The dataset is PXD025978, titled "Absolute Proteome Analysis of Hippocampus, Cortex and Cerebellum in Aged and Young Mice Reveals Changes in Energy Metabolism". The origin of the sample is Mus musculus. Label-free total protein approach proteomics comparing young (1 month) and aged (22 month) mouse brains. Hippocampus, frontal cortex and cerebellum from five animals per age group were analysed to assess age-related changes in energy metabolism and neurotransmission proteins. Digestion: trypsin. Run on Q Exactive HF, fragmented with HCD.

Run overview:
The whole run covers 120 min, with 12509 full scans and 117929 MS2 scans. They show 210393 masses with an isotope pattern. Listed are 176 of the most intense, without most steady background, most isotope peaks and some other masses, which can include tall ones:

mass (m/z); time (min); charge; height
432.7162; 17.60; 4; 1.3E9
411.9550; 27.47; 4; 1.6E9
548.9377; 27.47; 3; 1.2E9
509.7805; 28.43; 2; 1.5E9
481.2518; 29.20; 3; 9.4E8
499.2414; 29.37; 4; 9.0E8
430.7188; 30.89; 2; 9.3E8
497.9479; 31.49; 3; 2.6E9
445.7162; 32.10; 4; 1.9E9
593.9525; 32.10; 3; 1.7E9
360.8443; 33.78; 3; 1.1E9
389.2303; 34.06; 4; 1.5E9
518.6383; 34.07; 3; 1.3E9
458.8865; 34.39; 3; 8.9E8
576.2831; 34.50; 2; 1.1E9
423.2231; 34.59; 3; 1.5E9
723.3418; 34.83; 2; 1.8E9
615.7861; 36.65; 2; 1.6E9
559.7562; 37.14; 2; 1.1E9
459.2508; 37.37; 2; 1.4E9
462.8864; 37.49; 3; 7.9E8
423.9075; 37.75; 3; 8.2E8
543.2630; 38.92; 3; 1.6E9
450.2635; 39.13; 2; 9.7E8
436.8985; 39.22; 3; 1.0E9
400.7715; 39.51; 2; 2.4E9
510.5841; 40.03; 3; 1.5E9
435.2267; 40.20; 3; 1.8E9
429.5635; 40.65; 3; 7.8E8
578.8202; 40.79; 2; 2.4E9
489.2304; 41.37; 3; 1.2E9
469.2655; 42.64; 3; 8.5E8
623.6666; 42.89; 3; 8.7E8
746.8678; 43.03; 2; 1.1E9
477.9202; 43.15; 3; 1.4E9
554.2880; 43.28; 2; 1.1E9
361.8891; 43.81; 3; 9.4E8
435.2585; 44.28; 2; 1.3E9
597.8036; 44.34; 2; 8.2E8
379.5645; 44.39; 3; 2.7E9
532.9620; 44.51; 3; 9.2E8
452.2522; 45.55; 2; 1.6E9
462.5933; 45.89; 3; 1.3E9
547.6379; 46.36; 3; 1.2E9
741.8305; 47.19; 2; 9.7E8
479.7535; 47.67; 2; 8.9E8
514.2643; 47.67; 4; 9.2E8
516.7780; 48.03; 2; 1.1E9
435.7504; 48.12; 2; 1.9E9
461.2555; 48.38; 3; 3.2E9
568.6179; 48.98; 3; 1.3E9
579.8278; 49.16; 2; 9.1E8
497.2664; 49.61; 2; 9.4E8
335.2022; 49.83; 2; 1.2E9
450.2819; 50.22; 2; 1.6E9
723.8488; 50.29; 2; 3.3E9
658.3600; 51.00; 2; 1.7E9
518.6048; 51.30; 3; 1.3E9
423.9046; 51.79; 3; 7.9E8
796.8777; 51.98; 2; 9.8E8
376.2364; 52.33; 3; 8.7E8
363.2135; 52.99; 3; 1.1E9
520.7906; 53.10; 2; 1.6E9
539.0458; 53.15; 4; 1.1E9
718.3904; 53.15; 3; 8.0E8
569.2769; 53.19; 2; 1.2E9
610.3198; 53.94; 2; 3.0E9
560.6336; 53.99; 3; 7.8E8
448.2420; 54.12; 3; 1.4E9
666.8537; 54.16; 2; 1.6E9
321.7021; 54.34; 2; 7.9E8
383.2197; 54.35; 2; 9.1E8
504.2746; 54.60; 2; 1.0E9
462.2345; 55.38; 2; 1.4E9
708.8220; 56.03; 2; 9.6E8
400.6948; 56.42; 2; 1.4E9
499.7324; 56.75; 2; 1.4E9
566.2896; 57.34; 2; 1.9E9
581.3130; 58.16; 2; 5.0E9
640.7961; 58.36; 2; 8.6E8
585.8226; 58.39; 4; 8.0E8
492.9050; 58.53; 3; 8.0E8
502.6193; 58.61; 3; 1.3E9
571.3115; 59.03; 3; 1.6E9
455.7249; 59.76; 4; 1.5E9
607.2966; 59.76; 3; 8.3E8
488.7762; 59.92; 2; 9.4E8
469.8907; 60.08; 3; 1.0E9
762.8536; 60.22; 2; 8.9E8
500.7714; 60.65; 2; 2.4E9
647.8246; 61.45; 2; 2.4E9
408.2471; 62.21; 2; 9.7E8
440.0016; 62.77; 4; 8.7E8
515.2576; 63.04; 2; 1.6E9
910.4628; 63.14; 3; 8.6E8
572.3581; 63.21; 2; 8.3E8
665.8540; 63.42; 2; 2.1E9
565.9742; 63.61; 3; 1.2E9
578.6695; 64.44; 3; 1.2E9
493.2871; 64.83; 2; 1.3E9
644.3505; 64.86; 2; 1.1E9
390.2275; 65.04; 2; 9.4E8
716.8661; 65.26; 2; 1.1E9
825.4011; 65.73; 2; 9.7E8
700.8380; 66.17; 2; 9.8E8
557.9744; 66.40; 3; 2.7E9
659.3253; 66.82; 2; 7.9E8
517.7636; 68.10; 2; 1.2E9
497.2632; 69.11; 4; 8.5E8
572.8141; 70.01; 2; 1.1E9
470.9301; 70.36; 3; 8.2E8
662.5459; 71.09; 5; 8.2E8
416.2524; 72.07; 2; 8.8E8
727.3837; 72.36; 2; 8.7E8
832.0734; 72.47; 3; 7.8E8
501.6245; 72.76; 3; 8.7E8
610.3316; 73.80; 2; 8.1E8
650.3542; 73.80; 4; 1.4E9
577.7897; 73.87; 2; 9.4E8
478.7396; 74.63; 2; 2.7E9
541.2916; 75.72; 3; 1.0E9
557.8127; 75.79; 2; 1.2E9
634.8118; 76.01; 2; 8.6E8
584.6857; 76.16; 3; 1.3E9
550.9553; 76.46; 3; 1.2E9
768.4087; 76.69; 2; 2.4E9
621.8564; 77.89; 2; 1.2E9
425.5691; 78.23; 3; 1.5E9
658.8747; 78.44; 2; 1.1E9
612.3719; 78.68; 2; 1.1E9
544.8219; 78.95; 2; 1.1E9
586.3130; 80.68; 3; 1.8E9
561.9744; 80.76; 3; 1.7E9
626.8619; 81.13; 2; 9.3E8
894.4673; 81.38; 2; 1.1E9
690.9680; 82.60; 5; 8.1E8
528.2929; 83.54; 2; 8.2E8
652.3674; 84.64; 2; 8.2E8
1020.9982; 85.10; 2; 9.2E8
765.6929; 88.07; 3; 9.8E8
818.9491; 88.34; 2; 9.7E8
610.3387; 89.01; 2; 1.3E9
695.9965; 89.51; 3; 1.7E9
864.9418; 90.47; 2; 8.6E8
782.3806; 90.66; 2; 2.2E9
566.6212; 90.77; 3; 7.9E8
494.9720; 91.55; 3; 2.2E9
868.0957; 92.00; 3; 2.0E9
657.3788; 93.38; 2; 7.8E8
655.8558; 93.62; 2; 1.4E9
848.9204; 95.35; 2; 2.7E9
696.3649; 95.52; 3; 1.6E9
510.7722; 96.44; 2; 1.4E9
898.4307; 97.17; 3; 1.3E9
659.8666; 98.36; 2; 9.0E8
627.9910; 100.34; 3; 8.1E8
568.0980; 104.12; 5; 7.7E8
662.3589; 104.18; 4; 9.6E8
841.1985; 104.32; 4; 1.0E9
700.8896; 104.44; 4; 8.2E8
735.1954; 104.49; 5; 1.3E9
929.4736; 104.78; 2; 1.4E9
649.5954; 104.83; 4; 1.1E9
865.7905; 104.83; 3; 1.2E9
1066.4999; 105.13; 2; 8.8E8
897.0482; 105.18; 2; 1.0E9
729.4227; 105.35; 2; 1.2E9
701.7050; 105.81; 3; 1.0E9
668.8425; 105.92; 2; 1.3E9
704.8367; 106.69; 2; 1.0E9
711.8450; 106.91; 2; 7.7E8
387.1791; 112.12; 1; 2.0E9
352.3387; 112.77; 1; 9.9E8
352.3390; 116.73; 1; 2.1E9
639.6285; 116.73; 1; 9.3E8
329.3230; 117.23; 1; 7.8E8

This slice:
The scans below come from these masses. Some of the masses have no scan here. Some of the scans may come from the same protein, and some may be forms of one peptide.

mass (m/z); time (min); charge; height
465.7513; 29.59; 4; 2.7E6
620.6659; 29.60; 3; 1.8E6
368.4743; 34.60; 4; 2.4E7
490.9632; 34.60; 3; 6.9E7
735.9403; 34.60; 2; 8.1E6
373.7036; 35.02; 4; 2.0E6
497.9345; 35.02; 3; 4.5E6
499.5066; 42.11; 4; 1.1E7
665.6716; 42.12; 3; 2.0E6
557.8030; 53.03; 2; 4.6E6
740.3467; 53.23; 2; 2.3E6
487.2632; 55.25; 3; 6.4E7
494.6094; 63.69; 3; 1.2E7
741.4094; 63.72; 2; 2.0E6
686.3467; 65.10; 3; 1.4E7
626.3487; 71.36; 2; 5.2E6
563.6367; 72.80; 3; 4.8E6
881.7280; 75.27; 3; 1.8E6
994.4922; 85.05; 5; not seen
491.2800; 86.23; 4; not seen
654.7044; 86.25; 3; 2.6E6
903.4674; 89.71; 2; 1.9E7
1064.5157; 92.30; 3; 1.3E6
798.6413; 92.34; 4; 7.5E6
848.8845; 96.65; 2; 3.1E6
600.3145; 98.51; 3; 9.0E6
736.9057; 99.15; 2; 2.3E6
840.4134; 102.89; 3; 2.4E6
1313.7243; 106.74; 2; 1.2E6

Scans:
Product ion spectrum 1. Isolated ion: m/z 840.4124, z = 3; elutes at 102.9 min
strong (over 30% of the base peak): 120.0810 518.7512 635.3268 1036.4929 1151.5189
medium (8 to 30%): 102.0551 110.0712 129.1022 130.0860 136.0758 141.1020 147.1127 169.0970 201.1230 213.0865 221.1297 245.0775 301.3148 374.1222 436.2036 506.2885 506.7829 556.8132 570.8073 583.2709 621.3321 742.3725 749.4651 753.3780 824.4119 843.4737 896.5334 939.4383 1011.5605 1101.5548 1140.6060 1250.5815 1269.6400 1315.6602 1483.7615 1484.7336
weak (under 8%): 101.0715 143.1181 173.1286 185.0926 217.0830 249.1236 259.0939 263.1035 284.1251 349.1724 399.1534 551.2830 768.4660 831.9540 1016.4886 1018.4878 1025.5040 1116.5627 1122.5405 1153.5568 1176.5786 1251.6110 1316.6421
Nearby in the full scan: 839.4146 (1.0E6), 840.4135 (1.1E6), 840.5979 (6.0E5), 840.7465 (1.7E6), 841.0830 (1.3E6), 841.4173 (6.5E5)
Peaks accounted for: 102.06 (imm E), 120.08 (imm F), 129.10 (y(1)-H2O), 130.09 (y(1)-NH3), 141.10 (a(2)), 147.11 (y(1)), 169.10 (b(2)), 185.09 (int. DP-CO), 213.09 (int. DP), 217.08 (int. DE-CO), 245.08 (int. DE), 259.09 (int. EE), 263.10 (int. FD), 284.13 (int. PDA), 349.17 (y(3)), 399.15 (int. DPDA), 436.20 (y(4)), 506.29 (b(9)^2), 518.75 (y(10)^2), 570.81 (b(10)^2), 583.27 (y(5)), 635.33 (b(11)^2), 742.37 (b(13)^2), 749.47 (b(7)), 753.38 (y(7)), 824.41 (y(8)), 896.53 (b(8)), 939.44 (y(9)), 1011.56 (b(9)), 1018.49 (y(10)-H2O), 1036.49 (y(10)), 1140.61 (b(10)), 1151.52 (y(11)), 1250.58 (y(12)), 1269.64 (b(11))
Proposed peptide: PAPRLTIFDEEVDPDAGLFSSDK
Estimated confidence: confident, 99%

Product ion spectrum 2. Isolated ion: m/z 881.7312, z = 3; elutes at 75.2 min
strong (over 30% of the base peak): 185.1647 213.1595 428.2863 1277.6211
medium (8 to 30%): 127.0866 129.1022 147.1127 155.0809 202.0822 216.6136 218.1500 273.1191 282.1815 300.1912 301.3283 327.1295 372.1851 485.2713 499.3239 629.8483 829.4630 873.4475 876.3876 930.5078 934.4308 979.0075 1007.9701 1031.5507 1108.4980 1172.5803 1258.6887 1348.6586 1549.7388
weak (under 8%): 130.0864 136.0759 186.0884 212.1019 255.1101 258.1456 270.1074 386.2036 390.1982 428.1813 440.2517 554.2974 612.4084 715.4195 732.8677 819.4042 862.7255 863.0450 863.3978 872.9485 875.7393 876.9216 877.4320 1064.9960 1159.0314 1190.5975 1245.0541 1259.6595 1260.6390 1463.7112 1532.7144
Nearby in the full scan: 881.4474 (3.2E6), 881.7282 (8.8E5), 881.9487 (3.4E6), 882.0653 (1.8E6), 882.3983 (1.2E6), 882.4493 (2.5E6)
Peaks accounted for: 127.09 (a(2)), 129.10 (y(1)-H2O), 130.09 (y(1)-NH3), 136.08 (imm Y), 147.11 (y(1)), 155.08 (b(2)), 212.10 (b(3)), 258.15 (y(2)-H2O), 270.11 (int. PGD), 282.18 (int. VSI-H2O), 300.19 (int. VSI), 327.13 (b(4)), 372.19 (y(3)-H2O), 390.20 (y(3)), 428.18 (b(5)), 485.27 (y(4)-H2O), 819.40 (y(13)^2), 862.73 (y(22)^3), 875.74 (precursor-H2O^3), 876.92 (y(14)^2), 934.43 (y(15)^2), 1007.97 (y(16)^2), 1065.00 (y(17)^2), 1108.50 (y(18)^2), 1159.03 (y(19)^2), 1245.05 (y(21)^2)
Proposed peptide: GPGDTSNFDDYEEEEIRVSINEK
Estimated confidence: confident, 99%

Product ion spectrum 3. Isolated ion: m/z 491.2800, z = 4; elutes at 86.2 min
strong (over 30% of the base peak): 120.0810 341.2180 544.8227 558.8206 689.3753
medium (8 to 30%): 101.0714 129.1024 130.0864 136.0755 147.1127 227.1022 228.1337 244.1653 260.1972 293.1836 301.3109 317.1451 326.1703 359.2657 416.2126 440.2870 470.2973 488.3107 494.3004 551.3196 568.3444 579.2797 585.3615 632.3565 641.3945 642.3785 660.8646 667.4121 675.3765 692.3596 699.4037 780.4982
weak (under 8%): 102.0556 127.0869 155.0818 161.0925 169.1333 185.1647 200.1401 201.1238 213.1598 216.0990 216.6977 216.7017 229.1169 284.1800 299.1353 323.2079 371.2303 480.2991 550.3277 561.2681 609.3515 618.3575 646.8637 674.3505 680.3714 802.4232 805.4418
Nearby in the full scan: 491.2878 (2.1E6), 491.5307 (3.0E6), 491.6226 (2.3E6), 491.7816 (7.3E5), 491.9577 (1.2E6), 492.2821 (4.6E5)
Peaks accounted for: 102.06 (imm E), 120.08 (imm F), 127.09 (int. GP-CO), 129.10 (y(1)-H2O), 130.09 (y(1)-NH3), 147.11 (y(1)), 155.08 (int. GP), 185.16 (int. VL-CO), 201.12 (b(3)^2), 213.16 (int. VL), 227.10 (int. PE), 229.12 (int. EV), 260.20 (y(2)), 284.18 (b(5)-H2O^2), 293.18 (b(5)^2), 326.17 (int. PEV), 359.27 (y(3)), 371.23 (b(6)^2), 470.30 (y(4)-H2O), 488.31 (y(4)), 494.30 (b(8)^2), 558.82 (b(9)^2), 585.36 (b(5)), 632.36 (b(10)^2), 642.38 (y(6)), 660.86 (b(11)^2), 680.37 (b(12)-H2O^2), 689.38 (b(12)^2), 699.40 (y(7)), 802.42 (b(14)^2)
Proposed peptide: LMRAIRVFEFGGPEVLK
Estimated confidence: confident, 99%
Probable second peptide in the scan: TSQVYLIVQVPPK, charge 3, m/z 491.29; its peaks: 244.17 (y(2)), 317.15 (b(3)), 341.22 (y(3)), 416.21 (b(4)), 440.29 (y(4)), 568.34 (y(5)), 579.28 (b(5)), 667.41 (y(6)), 692.36 (b(6)), 780.50 (y(7)), 805.44 (b(7))

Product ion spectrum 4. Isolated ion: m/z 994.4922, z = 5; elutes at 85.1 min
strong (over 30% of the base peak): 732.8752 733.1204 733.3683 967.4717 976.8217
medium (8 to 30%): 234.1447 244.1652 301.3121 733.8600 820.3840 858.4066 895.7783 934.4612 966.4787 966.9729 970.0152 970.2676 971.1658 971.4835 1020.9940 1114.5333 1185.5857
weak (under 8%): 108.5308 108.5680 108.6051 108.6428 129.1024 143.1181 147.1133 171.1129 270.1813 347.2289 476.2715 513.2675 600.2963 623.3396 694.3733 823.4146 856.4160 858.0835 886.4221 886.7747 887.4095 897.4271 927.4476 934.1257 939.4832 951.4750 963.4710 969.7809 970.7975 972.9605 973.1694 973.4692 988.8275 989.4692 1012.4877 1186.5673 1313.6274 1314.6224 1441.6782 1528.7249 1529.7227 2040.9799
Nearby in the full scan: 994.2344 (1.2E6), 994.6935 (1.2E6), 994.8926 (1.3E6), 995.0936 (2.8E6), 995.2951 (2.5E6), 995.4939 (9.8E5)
Peaks accounted for: no ion series assigned
Proposed peptide: none found

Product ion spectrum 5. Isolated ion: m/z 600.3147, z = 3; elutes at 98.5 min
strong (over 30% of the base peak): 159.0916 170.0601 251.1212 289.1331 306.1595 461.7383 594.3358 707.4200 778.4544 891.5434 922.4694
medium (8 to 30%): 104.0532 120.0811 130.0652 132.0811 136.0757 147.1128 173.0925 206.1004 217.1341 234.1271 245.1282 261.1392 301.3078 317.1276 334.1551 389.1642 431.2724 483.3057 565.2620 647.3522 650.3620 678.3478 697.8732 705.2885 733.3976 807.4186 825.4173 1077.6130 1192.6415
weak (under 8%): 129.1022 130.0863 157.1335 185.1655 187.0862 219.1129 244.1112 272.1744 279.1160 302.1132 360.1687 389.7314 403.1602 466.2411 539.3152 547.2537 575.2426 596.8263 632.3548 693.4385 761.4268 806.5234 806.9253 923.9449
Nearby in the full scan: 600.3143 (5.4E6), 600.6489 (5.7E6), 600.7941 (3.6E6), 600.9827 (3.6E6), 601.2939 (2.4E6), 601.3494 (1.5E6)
Peaks accounted for: 120.08 (imm F), 129.10 (y(1)-H2O), 130.09 (y(1)-NH3), 136.08 (imm Y), 147.11 (y(1)), 159.09 (imm W), 173.09 (int. AT), 219.11 (int. FA), 302.11 (int. DW), 306.16 (a(2)), 334.16 (b(2)), 389.16 (int. ATTD), 389.73 (y(6)^2), 403.16 (int. TDW), 431.27 (y(3)), 539.32 (y(8)^2), 594.34 (y(4)), 596.83 (y(9)^2), 647.35 (y(10)^2), 697.87 (y(11)^2), 707.42 (y(5)), 733.40 (y(12)^2), 761.43 (y(6)-NH3), 778.45 (y(6)), 806.93 (y(13)^2), 891.54 (y(7)), 1077.61 (y(8)), 1192.64 (y(9))
Proposed peptide: WFATTDWIAIYQRK
Estimated confidence: confident, 99%
Probable second peptide in the scan: MFPFIMEGTK, charge 2, m/z 600.79; its peaks: 279.12 (b(2)), 565.26 (y(5)), 678.35 (y(6)), 825.42 (y(7)), 922.47 (y(8))

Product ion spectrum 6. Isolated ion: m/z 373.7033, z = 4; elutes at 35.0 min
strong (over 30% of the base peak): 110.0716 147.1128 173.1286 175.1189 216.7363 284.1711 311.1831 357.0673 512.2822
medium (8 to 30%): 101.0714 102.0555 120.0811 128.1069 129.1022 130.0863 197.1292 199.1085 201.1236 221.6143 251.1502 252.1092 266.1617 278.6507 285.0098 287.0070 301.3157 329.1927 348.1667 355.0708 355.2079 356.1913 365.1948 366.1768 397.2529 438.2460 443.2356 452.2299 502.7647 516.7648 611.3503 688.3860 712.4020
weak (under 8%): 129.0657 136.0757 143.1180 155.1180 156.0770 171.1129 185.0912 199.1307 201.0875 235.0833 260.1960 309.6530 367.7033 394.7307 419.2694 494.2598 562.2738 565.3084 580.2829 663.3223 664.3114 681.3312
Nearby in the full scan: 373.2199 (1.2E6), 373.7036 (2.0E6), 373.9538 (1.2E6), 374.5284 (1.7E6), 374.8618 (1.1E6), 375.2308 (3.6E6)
Peaks accounted for: 101.07 (imm Q), 110.07 (imm H), 129.10 (y(1)-H2O), 130.09 (y(1)-NH3), 147.11 (y(1)), 173.13 (a(2)), 199.13 (y(3)^2), 201.12 (b(2)), 266.16 (y(2)-H2O), 284.17 (y(2)), 365.19 (int. INH), 366.18 (int. DIH), 397.25 (y(3)), 452.23 (b(4)), 512.28 (y(4)), 565.31 (b(5)), 611.35 (y(5)), 712.40 (y(6))
Proposed peptide: SINHISQTVDIHK
Estimated confidence: confident, 99%

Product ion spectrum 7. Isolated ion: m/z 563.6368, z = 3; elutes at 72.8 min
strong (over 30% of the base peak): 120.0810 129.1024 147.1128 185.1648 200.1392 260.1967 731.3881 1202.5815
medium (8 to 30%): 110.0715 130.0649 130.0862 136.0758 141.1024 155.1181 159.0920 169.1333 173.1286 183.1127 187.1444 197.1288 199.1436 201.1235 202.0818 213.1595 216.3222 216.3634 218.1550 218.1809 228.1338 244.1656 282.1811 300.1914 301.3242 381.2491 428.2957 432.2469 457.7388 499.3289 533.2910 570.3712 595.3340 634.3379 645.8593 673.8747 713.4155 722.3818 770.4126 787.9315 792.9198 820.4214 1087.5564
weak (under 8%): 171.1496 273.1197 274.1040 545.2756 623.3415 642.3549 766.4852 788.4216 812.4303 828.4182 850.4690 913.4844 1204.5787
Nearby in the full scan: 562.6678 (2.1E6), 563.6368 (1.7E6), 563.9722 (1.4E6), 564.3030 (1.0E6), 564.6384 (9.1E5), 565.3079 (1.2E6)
Peaks accounted for: 129.10 (y(1)-H2O), 130.09 (y(1)-NH3), 147.11 (y(1)), 159.09 (imm W), 200.14 (a(2)), 228.13 (b(2)), 260.20 (y(2)), 274.10 (int. TGD), 432.25 (y(4)), 533.29 (y(5)), 634.34 (y(6)), 673.87 (y(12)^2), 722.38 (y(13)-H2O^2), 731.39 (y(13)^2), 770.41 (b(7)), 787.93 (y(14)^2), 820.42 (y(7))
Proposed peptide: NLDTVRAVWTTGDIK
Estimated confidence: confident, 99%

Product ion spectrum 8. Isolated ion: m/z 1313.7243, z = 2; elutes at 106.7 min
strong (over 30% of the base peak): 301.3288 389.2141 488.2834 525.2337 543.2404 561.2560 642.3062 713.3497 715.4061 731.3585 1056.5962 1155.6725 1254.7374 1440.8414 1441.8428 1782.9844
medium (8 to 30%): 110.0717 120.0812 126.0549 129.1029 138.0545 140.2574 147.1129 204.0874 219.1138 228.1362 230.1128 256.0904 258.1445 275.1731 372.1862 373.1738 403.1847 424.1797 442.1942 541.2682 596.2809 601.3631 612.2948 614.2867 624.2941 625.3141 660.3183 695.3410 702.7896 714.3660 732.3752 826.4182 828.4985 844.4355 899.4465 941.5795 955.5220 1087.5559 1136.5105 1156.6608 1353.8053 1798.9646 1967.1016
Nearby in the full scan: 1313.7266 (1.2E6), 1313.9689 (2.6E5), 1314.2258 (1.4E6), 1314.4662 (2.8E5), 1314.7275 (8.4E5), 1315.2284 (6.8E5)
Peaks accounted for: 129.10 (y(1)-H2O), 147.11 (y(1)), 228.14 (int. IN), 258.14 (y(2)-NH3), 275.17 (y(2)), 372.19 (y(3)-NH3), 373.17 (int. VDSA), 389.21 (y(3)), 403.18 (b(4)), 488.28 (y(4)), 543.24 (b(6)-H2O), 561.26 (b(6)), 601.36 (y(5)), 642.31 (b(7)-H2O), 660.32 (b(7)), 713.35 (b(8)-H2O), 715.41 (y(6)), 731.36 (b(8)), 826.42 (b(9)-H2O), 828.50 (y(7)), 844.44 (b(9)), 941.58 (y(8)), 1056.60 (y(9)), 1155.67 (y(10)), 1254.74 (y(11)), 1353.81 (y(12)), 1440.84 (y(13)), 1441.84 (y(13) 13C), 1782.98 (y(16)), 1798.96 (b(18)), 1967.10 (y(18))
Proposed peptide: TSVDSAVAINDLSVVVDLLNIVNQK
Estimated confidence: confident, 99%

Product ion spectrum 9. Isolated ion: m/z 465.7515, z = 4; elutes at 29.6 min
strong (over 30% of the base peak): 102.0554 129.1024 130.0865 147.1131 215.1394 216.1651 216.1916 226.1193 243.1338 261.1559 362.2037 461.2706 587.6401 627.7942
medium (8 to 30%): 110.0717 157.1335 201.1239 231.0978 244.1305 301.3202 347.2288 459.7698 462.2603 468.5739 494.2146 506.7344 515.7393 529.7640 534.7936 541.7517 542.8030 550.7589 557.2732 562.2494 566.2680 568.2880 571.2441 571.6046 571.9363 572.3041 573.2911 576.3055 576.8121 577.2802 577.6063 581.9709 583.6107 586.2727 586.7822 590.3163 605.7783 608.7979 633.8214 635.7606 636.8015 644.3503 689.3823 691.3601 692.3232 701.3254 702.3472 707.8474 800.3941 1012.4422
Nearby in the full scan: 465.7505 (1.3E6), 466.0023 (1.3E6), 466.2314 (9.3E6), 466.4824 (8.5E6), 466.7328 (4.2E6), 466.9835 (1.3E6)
Peaks accounted for: 102.06 (imm E), 129.10 (y(1)-H2O), 130.09 (y(1)-NH3), 147.11 (y(1)), 347.23 (y(3)), 461.27 (b(8)-H2O^2), 462.26 (y(4)), 534.79 (b(9)^2), 572.30 (y(5)-H2O), 573.29 (b(5)), 576.31 (b(10)-H2O^2), 576.81 (b(10)-NH3^2), 587.64 (y(15)^3), 590.32 (y(5)), 644.35 (y(11)^2), 691.36 (y(6))
Proposed peptide: VSETRRPLETTQDSLK
Estimated confidence: confident, 99%

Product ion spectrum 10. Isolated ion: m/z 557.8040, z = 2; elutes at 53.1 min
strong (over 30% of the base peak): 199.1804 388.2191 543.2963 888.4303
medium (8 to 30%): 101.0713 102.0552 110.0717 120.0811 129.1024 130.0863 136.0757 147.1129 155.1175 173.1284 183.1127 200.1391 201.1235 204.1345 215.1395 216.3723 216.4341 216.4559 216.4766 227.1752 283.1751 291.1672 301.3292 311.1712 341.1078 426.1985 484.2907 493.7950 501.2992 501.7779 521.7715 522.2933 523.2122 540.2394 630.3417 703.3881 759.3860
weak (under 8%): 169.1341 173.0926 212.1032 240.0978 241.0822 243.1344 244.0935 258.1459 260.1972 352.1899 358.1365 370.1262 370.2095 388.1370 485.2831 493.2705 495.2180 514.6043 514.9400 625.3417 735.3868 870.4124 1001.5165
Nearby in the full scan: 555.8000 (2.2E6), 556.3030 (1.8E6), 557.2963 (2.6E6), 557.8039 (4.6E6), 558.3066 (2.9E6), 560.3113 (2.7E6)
Peaks accounted for: 102.06 (imm E), 129.10 (y(1)-H2O), 130.09 (y(1)-NH3), 147.11 (y(1)), 199.18 (a(2)), 204.13 (y(2)), 227.18 (b(2)), 291.17 (y(3)), 370.13 (int. EEE-H2O), 370.21 (y(4)-H2O), 388.14 (int. EEE), 388.22 (y(4)), 501.30 (y(5)), 630.34 (y(6)), 759.39 (y(7)), 870.41 (y(8)-H2O), 888.43 (y(8)), 1001.52 (y(9))
Proposed peptide: LLEEEIPSGK
Estimated confidence: confident, 99%

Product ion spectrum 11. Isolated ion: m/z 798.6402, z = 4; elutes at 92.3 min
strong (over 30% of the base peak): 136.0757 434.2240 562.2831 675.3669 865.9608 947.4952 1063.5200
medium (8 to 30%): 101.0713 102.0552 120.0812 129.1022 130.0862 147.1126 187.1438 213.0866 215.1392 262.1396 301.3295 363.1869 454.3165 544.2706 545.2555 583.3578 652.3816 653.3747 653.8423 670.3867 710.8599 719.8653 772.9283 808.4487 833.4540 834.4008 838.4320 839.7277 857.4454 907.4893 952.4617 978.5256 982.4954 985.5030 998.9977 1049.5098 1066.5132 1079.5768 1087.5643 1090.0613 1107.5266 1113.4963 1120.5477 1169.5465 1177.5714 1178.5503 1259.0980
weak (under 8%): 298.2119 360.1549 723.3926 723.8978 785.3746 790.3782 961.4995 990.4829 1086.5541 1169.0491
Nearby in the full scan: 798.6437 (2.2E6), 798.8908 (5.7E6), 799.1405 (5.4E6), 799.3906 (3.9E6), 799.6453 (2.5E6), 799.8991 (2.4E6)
Peaks accounted for: 101.07 (imm Q), 102.06 (imm E), 129.10 (y(1)-H2O), 130.09 (y(1)-NH3), 136.08 (imm Y), 147.11 (y(1)), 187.14 (int. LT-CO), 215.14 (int. LT), 262.14 (y(2)), 298.21 (int. ALI), 363.19 (y(3)), 434.22 (y(4)), 454.32 (b(4)), 544.27 (y(5)-H2O), 545.26 (y(5)-NH3), 562.28 (y(5)), 583.36 (b(5)), 652.38 (b(6)-H2O), 670.39 (b(6)), 675.37 (y(6)), 723.39 (b(12)^2), 723.90 (b(12)^2 13C), 772.93 (b(13)^2), 785.37 (b(20)^3), 808.45 (b(14)^2), 833.45 (b(7)), 838.43 (y(7)), 839.73 (b(21)^3), 857.45 (b(15)-NH3^2), 865.96 (b(15)^2), 947.50 (b(16)^2), 952.46 (y(8)), 961.50 (b(8)), 990.48 (b(17)-NH3^2), 999.00 (b(17)^2), 1063.52 (b(18)^2), 1066.51 (y(9)), 1120.55 (b(19)^2), 1169.05 (b(20)-NH3^2), 1169.55 (b(20)-NH3^2 13C), 1177.57 (b(20)^2), 1259.10 (b(21)^2)
Proposed peptide: RALIESYQNLTRVADYCENNYIQATDK
Estimated confidence: confident, 99%

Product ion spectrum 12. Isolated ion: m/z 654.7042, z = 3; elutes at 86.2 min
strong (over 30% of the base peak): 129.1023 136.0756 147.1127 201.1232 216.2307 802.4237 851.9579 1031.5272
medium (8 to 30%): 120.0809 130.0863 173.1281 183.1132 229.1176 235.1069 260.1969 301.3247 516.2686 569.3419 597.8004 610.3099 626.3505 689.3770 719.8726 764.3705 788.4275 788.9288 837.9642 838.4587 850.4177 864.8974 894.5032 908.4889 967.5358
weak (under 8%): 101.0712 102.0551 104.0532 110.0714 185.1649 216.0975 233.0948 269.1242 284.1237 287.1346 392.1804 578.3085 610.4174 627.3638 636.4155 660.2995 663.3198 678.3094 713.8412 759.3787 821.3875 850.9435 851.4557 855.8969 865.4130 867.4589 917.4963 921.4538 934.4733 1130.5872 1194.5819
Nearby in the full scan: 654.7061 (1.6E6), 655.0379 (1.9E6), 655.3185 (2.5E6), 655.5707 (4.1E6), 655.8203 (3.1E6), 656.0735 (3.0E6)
Same neutral mass as scan 3, in a different charge state and at about the same time. The peaks in common include scan 3's b(12)^2, b(14)^2, y(1) and y(2).
Peaks accounted for: 102.06 (imm E), 104.05 (imm M), 120.08 (imm F), 129.10 (y(1)-H2O), 130.09 (y(1)-NH3), 147.11 (y(1)), 260.20 (y(2)), 284.12 (int. GPE), 689.38 (b(12)^2), 802.42 (b(14)^2), 851.96 (b(15)^2)
Proposed peptide: LMRAIRVFEFGGPEVLK
Estimated confidence: fairly confident, 90%
Probable second peptide in the scan: DLYANTVLSGGTTMYPGIADRM[Oxidation]QK, charge 4, m/z 655.32; its peaks: 229.12 (b(2)), 392.18 (b(3)), 578.31 (y(4)), 678.31 (b(6)), 764.37 (y(6)), 934.47 (y(8)), 1031.53 (y(9))

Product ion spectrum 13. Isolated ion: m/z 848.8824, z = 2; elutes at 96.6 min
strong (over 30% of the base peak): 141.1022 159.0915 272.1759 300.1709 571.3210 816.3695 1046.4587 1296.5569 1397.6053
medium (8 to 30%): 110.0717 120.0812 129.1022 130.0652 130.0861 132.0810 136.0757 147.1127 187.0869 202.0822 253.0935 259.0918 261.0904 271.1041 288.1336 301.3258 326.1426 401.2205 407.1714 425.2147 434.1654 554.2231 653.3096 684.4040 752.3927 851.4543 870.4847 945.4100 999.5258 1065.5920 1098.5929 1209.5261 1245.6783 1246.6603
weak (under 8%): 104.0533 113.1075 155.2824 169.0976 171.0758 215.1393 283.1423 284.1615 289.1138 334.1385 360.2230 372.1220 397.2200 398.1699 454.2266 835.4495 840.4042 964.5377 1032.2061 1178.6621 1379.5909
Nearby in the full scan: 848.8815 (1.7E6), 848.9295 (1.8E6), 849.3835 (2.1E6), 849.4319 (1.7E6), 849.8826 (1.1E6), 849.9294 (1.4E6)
Peaks accounted for: 120.08 (imm F), 136.08 (imm Y), 159.09 (imm W), 272.18 (a(2)), 288.13 (int. WT), 300.17 (b(2)), 401.22 (b(3)), 407.17 (y(3)), 653.31 (y(5)), 816.37 (y(6)), 945.41 (y(7)), 1046.46 (y(8)), 1209.53 (y(9)), 1296.56 (y(10)), 1379.59 (y(11)-H2O), 1397.61 (y(11))
Proposed peptide: IWTSYTEYVFCRE
Estimated confidence: fairly confident, 90%
Probable second peptide in the scan: NSSYFVEWIPNNVK, charge 2, m/z 848.92; its peaks: 147.11 (y(1)), 202.08 (b(2)), 289.11 (b(3)), 360.22 (y(3)), 571.32 (y(5)), 684.40 (y(6)), 870.48 (y(7)), 999.53 (y(8)), 1098.59 (y(9))

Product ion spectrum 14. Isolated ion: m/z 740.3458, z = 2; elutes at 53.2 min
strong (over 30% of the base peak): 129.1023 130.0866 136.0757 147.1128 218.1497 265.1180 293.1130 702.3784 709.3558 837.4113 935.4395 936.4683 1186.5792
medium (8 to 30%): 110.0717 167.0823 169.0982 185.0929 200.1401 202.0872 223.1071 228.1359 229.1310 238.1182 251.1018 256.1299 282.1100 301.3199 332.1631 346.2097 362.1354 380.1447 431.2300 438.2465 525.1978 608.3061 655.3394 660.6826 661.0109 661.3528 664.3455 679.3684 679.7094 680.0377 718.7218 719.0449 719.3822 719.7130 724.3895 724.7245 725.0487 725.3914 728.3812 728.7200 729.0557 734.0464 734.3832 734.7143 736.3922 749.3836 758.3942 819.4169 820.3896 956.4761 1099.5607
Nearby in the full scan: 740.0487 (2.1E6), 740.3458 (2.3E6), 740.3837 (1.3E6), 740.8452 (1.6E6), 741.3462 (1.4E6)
Peaks accounted for: 129.10 (y(1)-H2O), 130.09 (y(1)-NH3), 136.08 (imm Y), 147.11 (y(1)), 200.14 (int. VQ-CO), 223.11 (int. SY-CO), 228.14 (int. VQ), 251.10 (int. SY), 265.12 (a(2)), 293.11 (b(2)), 362.14 (b(3)-H2O), 380.14 (b(3)), 525.20 (b(4)-H2O), 608.31 (y(6)), 709.36 (y(7)), 820.39 (y(8)-NH3), 837.41 (y(8)), 1186.58 (y(11))
Proposed peptide: YESYVQTGCTSLK with an M+1 precursor
Estimated confidence: confident, 99%

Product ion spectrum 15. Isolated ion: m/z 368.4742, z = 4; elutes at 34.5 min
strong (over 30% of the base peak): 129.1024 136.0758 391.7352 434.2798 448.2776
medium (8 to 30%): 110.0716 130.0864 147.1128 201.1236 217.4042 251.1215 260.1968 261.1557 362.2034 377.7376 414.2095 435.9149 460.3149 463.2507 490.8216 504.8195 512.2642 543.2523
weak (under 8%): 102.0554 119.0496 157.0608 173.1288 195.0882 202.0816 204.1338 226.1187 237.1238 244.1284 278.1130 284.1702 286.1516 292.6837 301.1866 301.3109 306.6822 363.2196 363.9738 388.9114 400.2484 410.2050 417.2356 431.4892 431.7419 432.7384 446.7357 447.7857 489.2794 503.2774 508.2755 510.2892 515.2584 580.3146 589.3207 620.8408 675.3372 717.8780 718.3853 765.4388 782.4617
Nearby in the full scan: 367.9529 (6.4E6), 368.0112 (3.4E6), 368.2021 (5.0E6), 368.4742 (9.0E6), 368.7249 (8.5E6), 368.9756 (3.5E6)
Peaks accounted for: 102.06 (imm E), 129.10 (y(1)-H2O), 130.09 (y(1)-NH3), 147.11 (y(1)), 244.13 (y(2)-NH3), 261.16 (y(2)), 306.68 (b(5)^2), 362.20 (y(3)), 363.97 (precursor-H2O^4), 391.74 (b(7)^2), 448.28 (b(8)^2), 463.25 (y(4)), 504.82 (b(9)^2), 765.44 (b(7)-NH3), 782.46 (b(7))
Proposed peptide: VARREIGILTTNK
Estimated confidence: confident, 99%

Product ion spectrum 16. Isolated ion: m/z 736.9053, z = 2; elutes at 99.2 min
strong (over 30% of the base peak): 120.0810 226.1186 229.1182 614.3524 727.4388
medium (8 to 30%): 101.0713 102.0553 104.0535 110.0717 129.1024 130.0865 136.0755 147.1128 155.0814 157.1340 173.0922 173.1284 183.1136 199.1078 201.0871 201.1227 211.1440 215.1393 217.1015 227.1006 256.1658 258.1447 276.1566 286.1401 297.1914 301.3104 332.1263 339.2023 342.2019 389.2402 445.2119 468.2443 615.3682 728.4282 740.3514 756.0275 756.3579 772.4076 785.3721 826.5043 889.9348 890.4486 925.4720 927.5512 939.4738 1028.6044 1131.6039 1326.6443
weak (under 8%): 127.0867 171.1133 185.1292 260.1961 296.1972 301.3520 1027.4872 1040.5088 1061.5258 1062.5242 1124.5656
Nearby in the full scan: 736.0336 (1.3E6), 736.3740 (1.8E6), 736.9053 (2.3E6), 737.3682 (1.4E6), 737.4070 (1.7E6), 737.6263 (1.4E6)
Peaks accounted for: 101.07 (imm Q), 102.06 (imm E), 129.10 (y(1)-H2O), 130.09 (y(1)-NH3), 147.11 (y(1)), 201.12 (a(2)), 211.14 (int. LP), 217.10 (int. LC), 226.12 (int. PQ), 229.12 (b(2)), 258.14 (y(2)-H2O), 276.16 (y(2)), 332.13 (int. DLC), 339.20 (int. LPQ), 342.20 (b(3)), 389.24 (y(3)), 445.21 (b(4)), 468.24 (int. PQIE), 614.35 (y(5)), 727.44 (y(6)), 826.50 (y(7)), 927.55 (y(8)), 1028.60 (y(9)), 1131.60 (y(10))
Proposed peptide: LDLCTTVLPQIEK
Estimated confidence: confident, 99%

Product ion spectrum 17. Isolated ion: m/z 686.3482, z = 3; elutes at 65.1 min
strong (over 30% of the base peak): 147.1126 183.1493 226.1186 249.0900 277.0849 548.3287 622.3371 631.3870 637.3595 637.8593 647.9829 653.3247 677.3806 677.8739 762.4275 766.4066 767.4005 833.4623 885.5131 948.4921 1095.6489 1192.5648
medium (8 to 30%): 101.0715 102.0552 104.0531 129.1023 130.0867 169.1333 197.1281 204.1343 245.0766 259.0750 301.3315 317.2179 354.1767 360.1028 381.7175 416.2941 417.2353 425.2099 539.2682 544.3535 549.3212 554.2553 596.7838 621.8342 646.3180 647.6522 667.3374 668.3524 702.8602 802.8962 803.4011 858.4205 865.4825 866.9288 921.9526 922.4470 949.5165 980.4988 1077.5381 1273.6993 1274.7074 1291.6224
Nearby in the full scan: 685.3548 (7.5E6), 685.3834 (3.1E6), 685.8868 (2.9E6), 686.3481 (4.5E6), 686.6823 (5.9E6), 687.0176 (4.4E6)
Peaks accounted for: 101.07 (imm Q), 102.06 (imm E), 104.05 (imm M), 129.10 (y(1)-H2O), 130.09 (y(1)-NH3), 147.11 (y(1)), 169.13 (a(2)), 197.13 (b(2)), 226.12 (int. PQ), 245.08 (int. DE), 354.18 (int. PQQ), 360.10 (int. DED), 381.72 (y(6)^2), 416.29 (y(3)), 417.24 (y(7)^2), 539.27 (y(9)^2), 544.35 (y(4)), 554.26 (int. PQQAE), 596.78 (y(10)^2), 631.39 (y(5)), 646.32 (y(11)^2), 653.32 (b(6)), 667.34 (int. PQQAEL), 702.86 (y(12)^2), 762.43 (y(6)), 766.41 (b(7)), 802.90 (y(14)^2), 803.40 (y(14)^2 13C), 833.46 (y(7)), 858.42 (y(15)-NH3^2), 865.48 (b(8)), 866.93 (y(15)^2), 921.95 (y(16)-H2O^2), 922.45 (y(16)-NH3^2), 948.49 (y(8)), 980.50 (b(9)), 1077.54 (y(9)), 1192.56 (y(10)), 1291.62 (y(11))
Proposed peptide: VPQQAELVDEDAMSQIRK
Estimated confidence: confident, 99%

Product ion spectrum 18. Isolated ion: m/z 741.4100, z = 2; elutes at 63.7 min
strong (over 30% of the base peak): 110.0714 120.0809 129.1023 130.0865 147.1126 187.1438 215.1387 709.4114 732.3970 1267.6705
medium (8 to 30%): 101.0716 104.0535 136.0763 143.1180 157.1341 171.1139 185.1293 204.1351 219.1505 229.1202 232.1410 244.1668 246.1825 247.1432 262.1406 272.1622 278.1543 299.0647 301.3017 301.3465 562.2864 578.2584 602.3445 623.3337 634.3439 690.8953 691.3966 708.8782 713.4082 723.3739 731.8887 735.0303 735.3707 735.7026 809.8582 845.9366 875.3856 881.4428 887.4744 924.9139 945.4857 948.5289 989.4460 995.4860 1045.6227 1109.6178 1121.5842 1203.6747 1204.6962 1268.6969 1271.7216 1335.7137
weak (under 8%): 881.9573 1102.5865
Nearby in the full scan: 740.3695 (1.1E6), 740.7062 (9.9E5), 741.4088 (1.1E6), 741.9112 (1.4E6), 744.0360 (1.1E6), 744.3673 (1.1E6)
Peaks accounted for: 104.05 (imm M), 120.08 (imm F), 129.10 (y(1)-H2O), 130.09 (y(1)-NH3), 147.11 (y(1)), 187.14 (a(2)), 215.14 (b(2)), 244.17 (a(3)), 246.18 (y(2)), 272.16 (b(3)), 562.29 (b(11)^2), 602.34 (y(12)-CH4SO^2), 634.34 (y(12)^2), 690.90 (y(13)^2), 691.40 (y(13)^2 13C), 709.41 (precursor-CH4SO^2), 732.40 (precursor-H2O^2), 948.53 (y(8)-NH3), 1045.62 (y(10)-CH4SO), 1109.62 (y(10)), 1267.67 (y(12)), 1271.72 (b(13)-CH4SO), 1335.71 (b(13))
Proposed peptide: TLGTGSFGRVM[Oxidation]LVK
Estimated confidence: confident, 99%

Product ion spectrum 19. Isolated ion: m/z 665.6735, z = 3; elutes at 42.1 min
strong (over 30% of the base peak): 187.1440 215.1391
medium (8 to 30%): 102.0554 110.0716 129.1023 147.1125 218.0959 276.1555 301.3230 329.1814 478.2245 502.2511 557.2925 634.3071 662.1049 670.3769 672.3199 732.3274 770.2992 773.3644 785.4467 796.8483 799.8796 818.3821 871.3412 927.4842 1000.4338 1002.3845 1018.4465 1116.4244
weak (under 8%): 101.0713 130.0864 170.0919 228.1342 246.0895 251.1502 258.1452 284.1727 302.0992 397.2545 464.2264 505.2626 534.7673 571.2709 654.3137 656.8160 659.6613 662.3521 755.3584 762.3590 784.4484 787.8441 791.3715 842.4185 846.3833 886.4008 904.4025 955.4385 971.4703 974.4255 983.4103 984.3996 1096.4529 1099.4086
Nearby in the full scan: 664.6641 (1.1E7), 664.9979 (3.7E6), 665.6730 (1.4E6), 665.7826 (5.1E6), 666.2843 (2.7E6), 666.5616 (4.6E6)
Against scan 6, this peptide measures about 503.21 Da heavier. The peaks in common include that scan's y(1), y(2) and y(3). Shifted by that mass: scan 6's b(4) to 955.44 (b(8) here).
Peaks accounted for: 101.07 (imm Q), 102.06 (imm E), 110.07 (imm H), 129.10 (y(1)-H2O), 130.09 (y(1)-NH3), 147.11 (y(1)), 284.17 (y(2)), 329.18 (int. ISQ), 397.25 (y(3)), 478.22 (b(8)^2), 534.77 (b(9)^2), 659.66 (precursor-H2O^3), 791.37 (b(14)-NH3^2), 799.88 (b(14)^2), 818.38 (b(7)), 927.48 (y(8)), 955.44 (b(8))
Proposed peptide: RMESSINHISQTVDIHK
Estimated confidence: fairly confident, 90%

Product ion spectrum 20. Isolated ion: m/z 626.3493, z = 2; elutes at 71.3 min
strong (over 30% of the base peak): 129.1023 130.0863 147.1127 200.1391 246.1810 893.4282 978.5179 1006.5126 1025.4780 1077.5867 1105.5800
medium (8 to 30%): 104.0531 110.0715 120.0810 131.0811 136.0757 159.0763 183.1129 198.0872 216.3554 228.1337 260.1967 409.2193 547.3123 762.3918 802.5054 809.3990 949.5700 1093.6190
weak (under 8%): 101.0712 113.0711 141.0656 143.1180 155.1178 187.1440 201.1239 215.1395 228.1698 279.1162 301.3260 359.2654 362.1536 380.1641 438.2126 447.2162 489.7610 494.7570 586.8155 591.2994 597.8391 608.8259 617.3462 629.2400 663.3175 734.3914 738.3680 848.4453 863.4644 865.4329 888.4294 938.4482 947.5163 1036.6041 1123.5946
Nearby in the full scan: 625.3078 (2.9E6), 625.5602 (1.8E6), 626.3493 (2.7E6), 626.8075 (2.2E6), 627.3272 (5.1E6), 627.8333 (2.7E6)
Compared with scan 18, this peptide measures about 230.12 Da lighter. Shared peaks include that scan's y(1) and y(2). Moved by the same mass, divided by the ion's charge: scan 18's b(11)^2 to 447.22 (b(9)^2 here), b(13) to 1105.58 (b(11) here).
Peaks accounted for: 104.05 (imm M), 120.08 (imm F), 129.10 (y(1)-H2O), 130.09 (y(1)-NH3), 131.08 (a(2)), 141.07 (b(2)-H2O), 147.11 (y(1)), 159.08 (b(2)), 198.09 (b(3)-H2O), 228.17 (y(2)-H2O), 246.18 (y(2)), 359.27 (y(3)), 438.21 (b(9)-H2O^2), 447.22 (b(9)^2), 494.76 (b(10)-H2O^2), 547.31 (y(10)^2), 597.84 (y(11)^2), 617.35 (precursor-H2O^2), 663.32 (b(7)), 734.39 (a(8)), 762.39 (b(8)), 865.43 (a(9)), 893.43 (b(9)), 949.57 (y(8)), 978.52 (a(10)), 1006.51 (b(10)), 1036.60 (y(9)), 1077.59 (a(11)), 1093.62 (y(10)), 1105.58 (b(11))
Proposed peptide: GTGSFGRVMLVK
Estimated confidence: confident, 99%

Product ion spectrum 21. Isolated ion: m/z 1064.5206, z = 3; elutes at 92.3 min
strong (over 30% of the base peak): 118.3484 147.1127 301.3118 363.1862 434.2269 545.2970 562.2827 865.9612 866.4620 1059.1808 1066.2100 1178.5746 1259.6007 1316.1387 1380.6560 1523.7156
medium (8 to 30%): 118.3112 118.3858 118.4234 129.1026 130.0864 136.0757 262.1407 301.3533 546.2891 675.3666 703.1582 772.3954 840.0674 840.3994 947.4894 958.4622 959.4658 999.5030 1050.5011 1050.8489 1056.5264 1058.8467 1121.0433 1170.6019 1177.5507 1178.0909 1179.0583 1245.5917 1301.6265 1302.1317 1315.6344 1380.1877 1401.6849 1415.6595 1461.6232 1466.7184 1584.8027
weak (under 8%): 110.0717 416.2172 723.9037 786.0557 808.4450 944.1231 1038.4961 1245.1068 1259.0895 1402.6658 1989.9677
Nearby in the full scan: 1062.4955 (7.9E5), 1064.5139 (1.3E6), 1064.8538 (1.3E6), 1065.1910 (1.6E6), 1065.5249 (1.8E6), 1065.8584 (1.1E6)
Same neutral mass as scan 11, in a different charge state and at about the same time. Recurring here: scan 11's b(20)^2, b(21)^2, y(1), y(2), y(3), y(4), y(5) and y(6).
Peaks accounted for: 129.10 (y(1)-H2O), 130.09 (y(1)-NH3), 136.08 (imm Y), 147.11 (y(1)), 262.14 (y(2)), 363.19 (y(3)), 416.22 (y(4)-H2O), 434.23 (y(4)), 562.28 (y(5)), 675.37 (y(6)), 808.45 (b(14)^2), 865.96 (b(15)^2), 866.46 (b(15)^2 13C), 947.49 (b(16)^2), 1050.50 (y(18)-NH3^2), 1058.85 (precursor-NH3^3), 1059.18 (precursor-NH3^3 13C), 1177.55 (b(20)^2), 1259.09 (b(21)^2), 1315.63 (b(22)^2), 1461.62 (y(12))
Proposed peptide: RALIESYQNLTRVADYCENNYIQATDK
Estimated confidence: fairly confident, 90%

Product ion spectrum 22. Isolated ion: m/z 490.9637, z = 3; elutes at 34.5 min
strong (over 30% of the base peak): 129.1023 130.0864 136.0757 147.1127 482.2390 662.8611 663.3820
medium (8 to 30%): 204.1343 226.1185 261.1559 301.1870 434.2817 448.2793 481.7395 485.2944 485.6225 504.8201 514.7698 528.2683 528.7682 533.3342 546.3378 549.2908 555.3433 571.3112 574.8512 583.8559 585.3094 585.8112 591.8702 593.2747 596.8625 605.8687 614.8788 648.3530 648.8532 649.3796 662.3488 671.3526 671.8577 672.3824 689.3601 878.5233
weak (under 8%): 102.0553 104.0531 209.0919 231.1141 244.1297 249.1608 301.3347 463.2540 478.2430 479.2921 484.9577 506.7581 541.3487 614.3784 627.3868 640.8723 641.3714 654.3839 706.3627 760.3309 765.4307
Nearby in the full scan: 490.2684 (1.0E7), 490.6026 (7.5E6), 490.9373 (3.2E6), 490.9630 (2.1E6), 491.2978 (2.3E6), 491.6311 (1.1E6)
Same neutral mass as scan 15, at another charge and at about the same time. The peaks in common include scan 15's b(8)^2, b(9)^2, y(1), y(2) and y(4).
Peaks accounted for: 102.06 (imm E), 129.10 (y(1)-H2O), 130.09 (y(1)-NH3), 147.11 (y(1)), 244.13 (y(2)-NH3), 261.16 (y(2)), 448.28 (b(8)^2), 463.25 (y(4)), 484.96 (precursor-H2O^3), 504.82 (b(9)^2), 546.34 (b(10)-H2O^2), 555.34 (b(10)^2), 596.86 (b(11)-H2O^2), 605.87 (b(11)^2), 765.43 (b(7)-NH3), 878.52 (b(8)-NH3)
Proposed peptide: VARREIGILTTNK
Estimated confidence: fairly confident, 90%

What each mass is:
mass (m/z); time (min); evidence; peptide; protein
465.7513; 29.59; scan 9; VSETRRPLETTQDSLK; Hs1bp3
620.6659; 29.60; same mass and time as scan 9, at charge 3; VSETRRPLETTQDSLK; Hs1bp3
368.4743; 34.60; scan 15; VARREIGILTTNK; Abi1 (or a close relative)
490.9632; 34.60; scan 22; VARREIGILTTNK; Abi1 (or a close relative)
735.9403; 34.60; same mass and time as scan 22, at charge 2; VARREIGILTTNK; Abi1 (or a close relative)
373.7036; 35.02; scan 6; SINHISQTVDIHK; Abi1 (or a close relative)
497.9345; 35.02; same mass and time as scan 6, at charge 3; SINHISQTVDIHK; Abi1 (or a close relative)
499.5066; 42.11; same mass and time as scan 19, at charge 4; RMESSINHISQTVDIHK; Abi1 (or a close relative)
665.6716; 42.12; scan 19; RMESSINHISQTVDIHK; Abi1 (or a close relative)
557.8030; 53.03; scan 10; LLEEEIPSGK; Abi1
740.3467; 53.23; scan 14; YESYVQTGCTSLK with an M+1 precursor; Katnb1
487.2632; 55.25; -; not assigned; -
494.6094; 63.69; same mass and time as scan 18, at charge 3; TLGTGSFGRVM[Oxidation]LVK; Prkaca (or a close relative)
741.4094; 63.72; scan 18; TLGTGSFGRVM[Oxidation]LVK; Prkaca (or a close relative)
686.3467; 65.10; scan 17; VPQQAELVDEDAMSQIRK; Katnb1
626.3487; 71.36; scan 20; GTGSFGRVMLVK; Prkaca (or a close relative)
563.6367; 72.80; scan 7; NLDTVRAVWTTGDIK; Katnb1
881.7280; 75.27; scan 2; GPGDTSNFDDYEEEEIRVSINEK; Prkaca
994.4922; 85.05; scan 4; not assigned; -
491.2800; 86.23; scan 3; LMRAIRVFEFGGPEVLK; Cryz
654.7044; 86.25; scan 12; LMRAIRVFEFGGPEVLK; Cryz
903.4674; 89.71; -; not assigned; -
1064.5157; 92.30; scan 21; RALIESYQNLTRVADYCENNYIQATDK; Abi1
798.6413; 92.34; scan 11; RALIESYQNLTRVADYCENNYIQATDK; Abi1
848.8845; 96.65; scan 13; IWTSYTEYVFCRE; Kctd12
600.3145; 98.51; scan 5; WFATTDWIAIYQRK; Prkaca (or a close relative)
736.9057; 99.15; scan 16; LDLCTTVLPQIEK; Katnb1
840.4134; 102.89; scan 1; PAPRLTIFDEEVDPDAGLFSSDK; Hs1bp3
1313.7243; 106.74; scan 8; TSVDSAVAINDLSVVVDLLNIVNQK; Katnb1

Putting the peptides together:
- Scans 1 and 9: 2 peptides of HCLS1-binding protein 3 (Hs1bp3, Q3TC93). These scans cover residues 229-251 and 253-268 of its 395 residues.
- Scans 2, 5, 18 and 20: 4 peptides of cAMP-dependent protein kinase catalytic subunit alpha (Prkaca, P05132). These scans cover residues 49-62, 297-310 and 321-343 of its 351 residues. 3 of the peptides could also come from a close relative.
- Scans 6, 10, 11, 15, 19, 21 and 22: 5 peptides of Abl interactor 1 (Abi1, Q8CBW3). These scans cover residues 7-43, 85-101 and 104-116 of its 481 residues. 3 of the peptides could also come from a close relative.
- Scans 7, 8, 14, 16 and 17: 5 peptides of Katanin p80 WD40 repeat-containing subunit B1 (Katnb1, Q8BG40). These scans cover residues 479-496, 511-550, 556-568 and 574-586 of its 658 residues.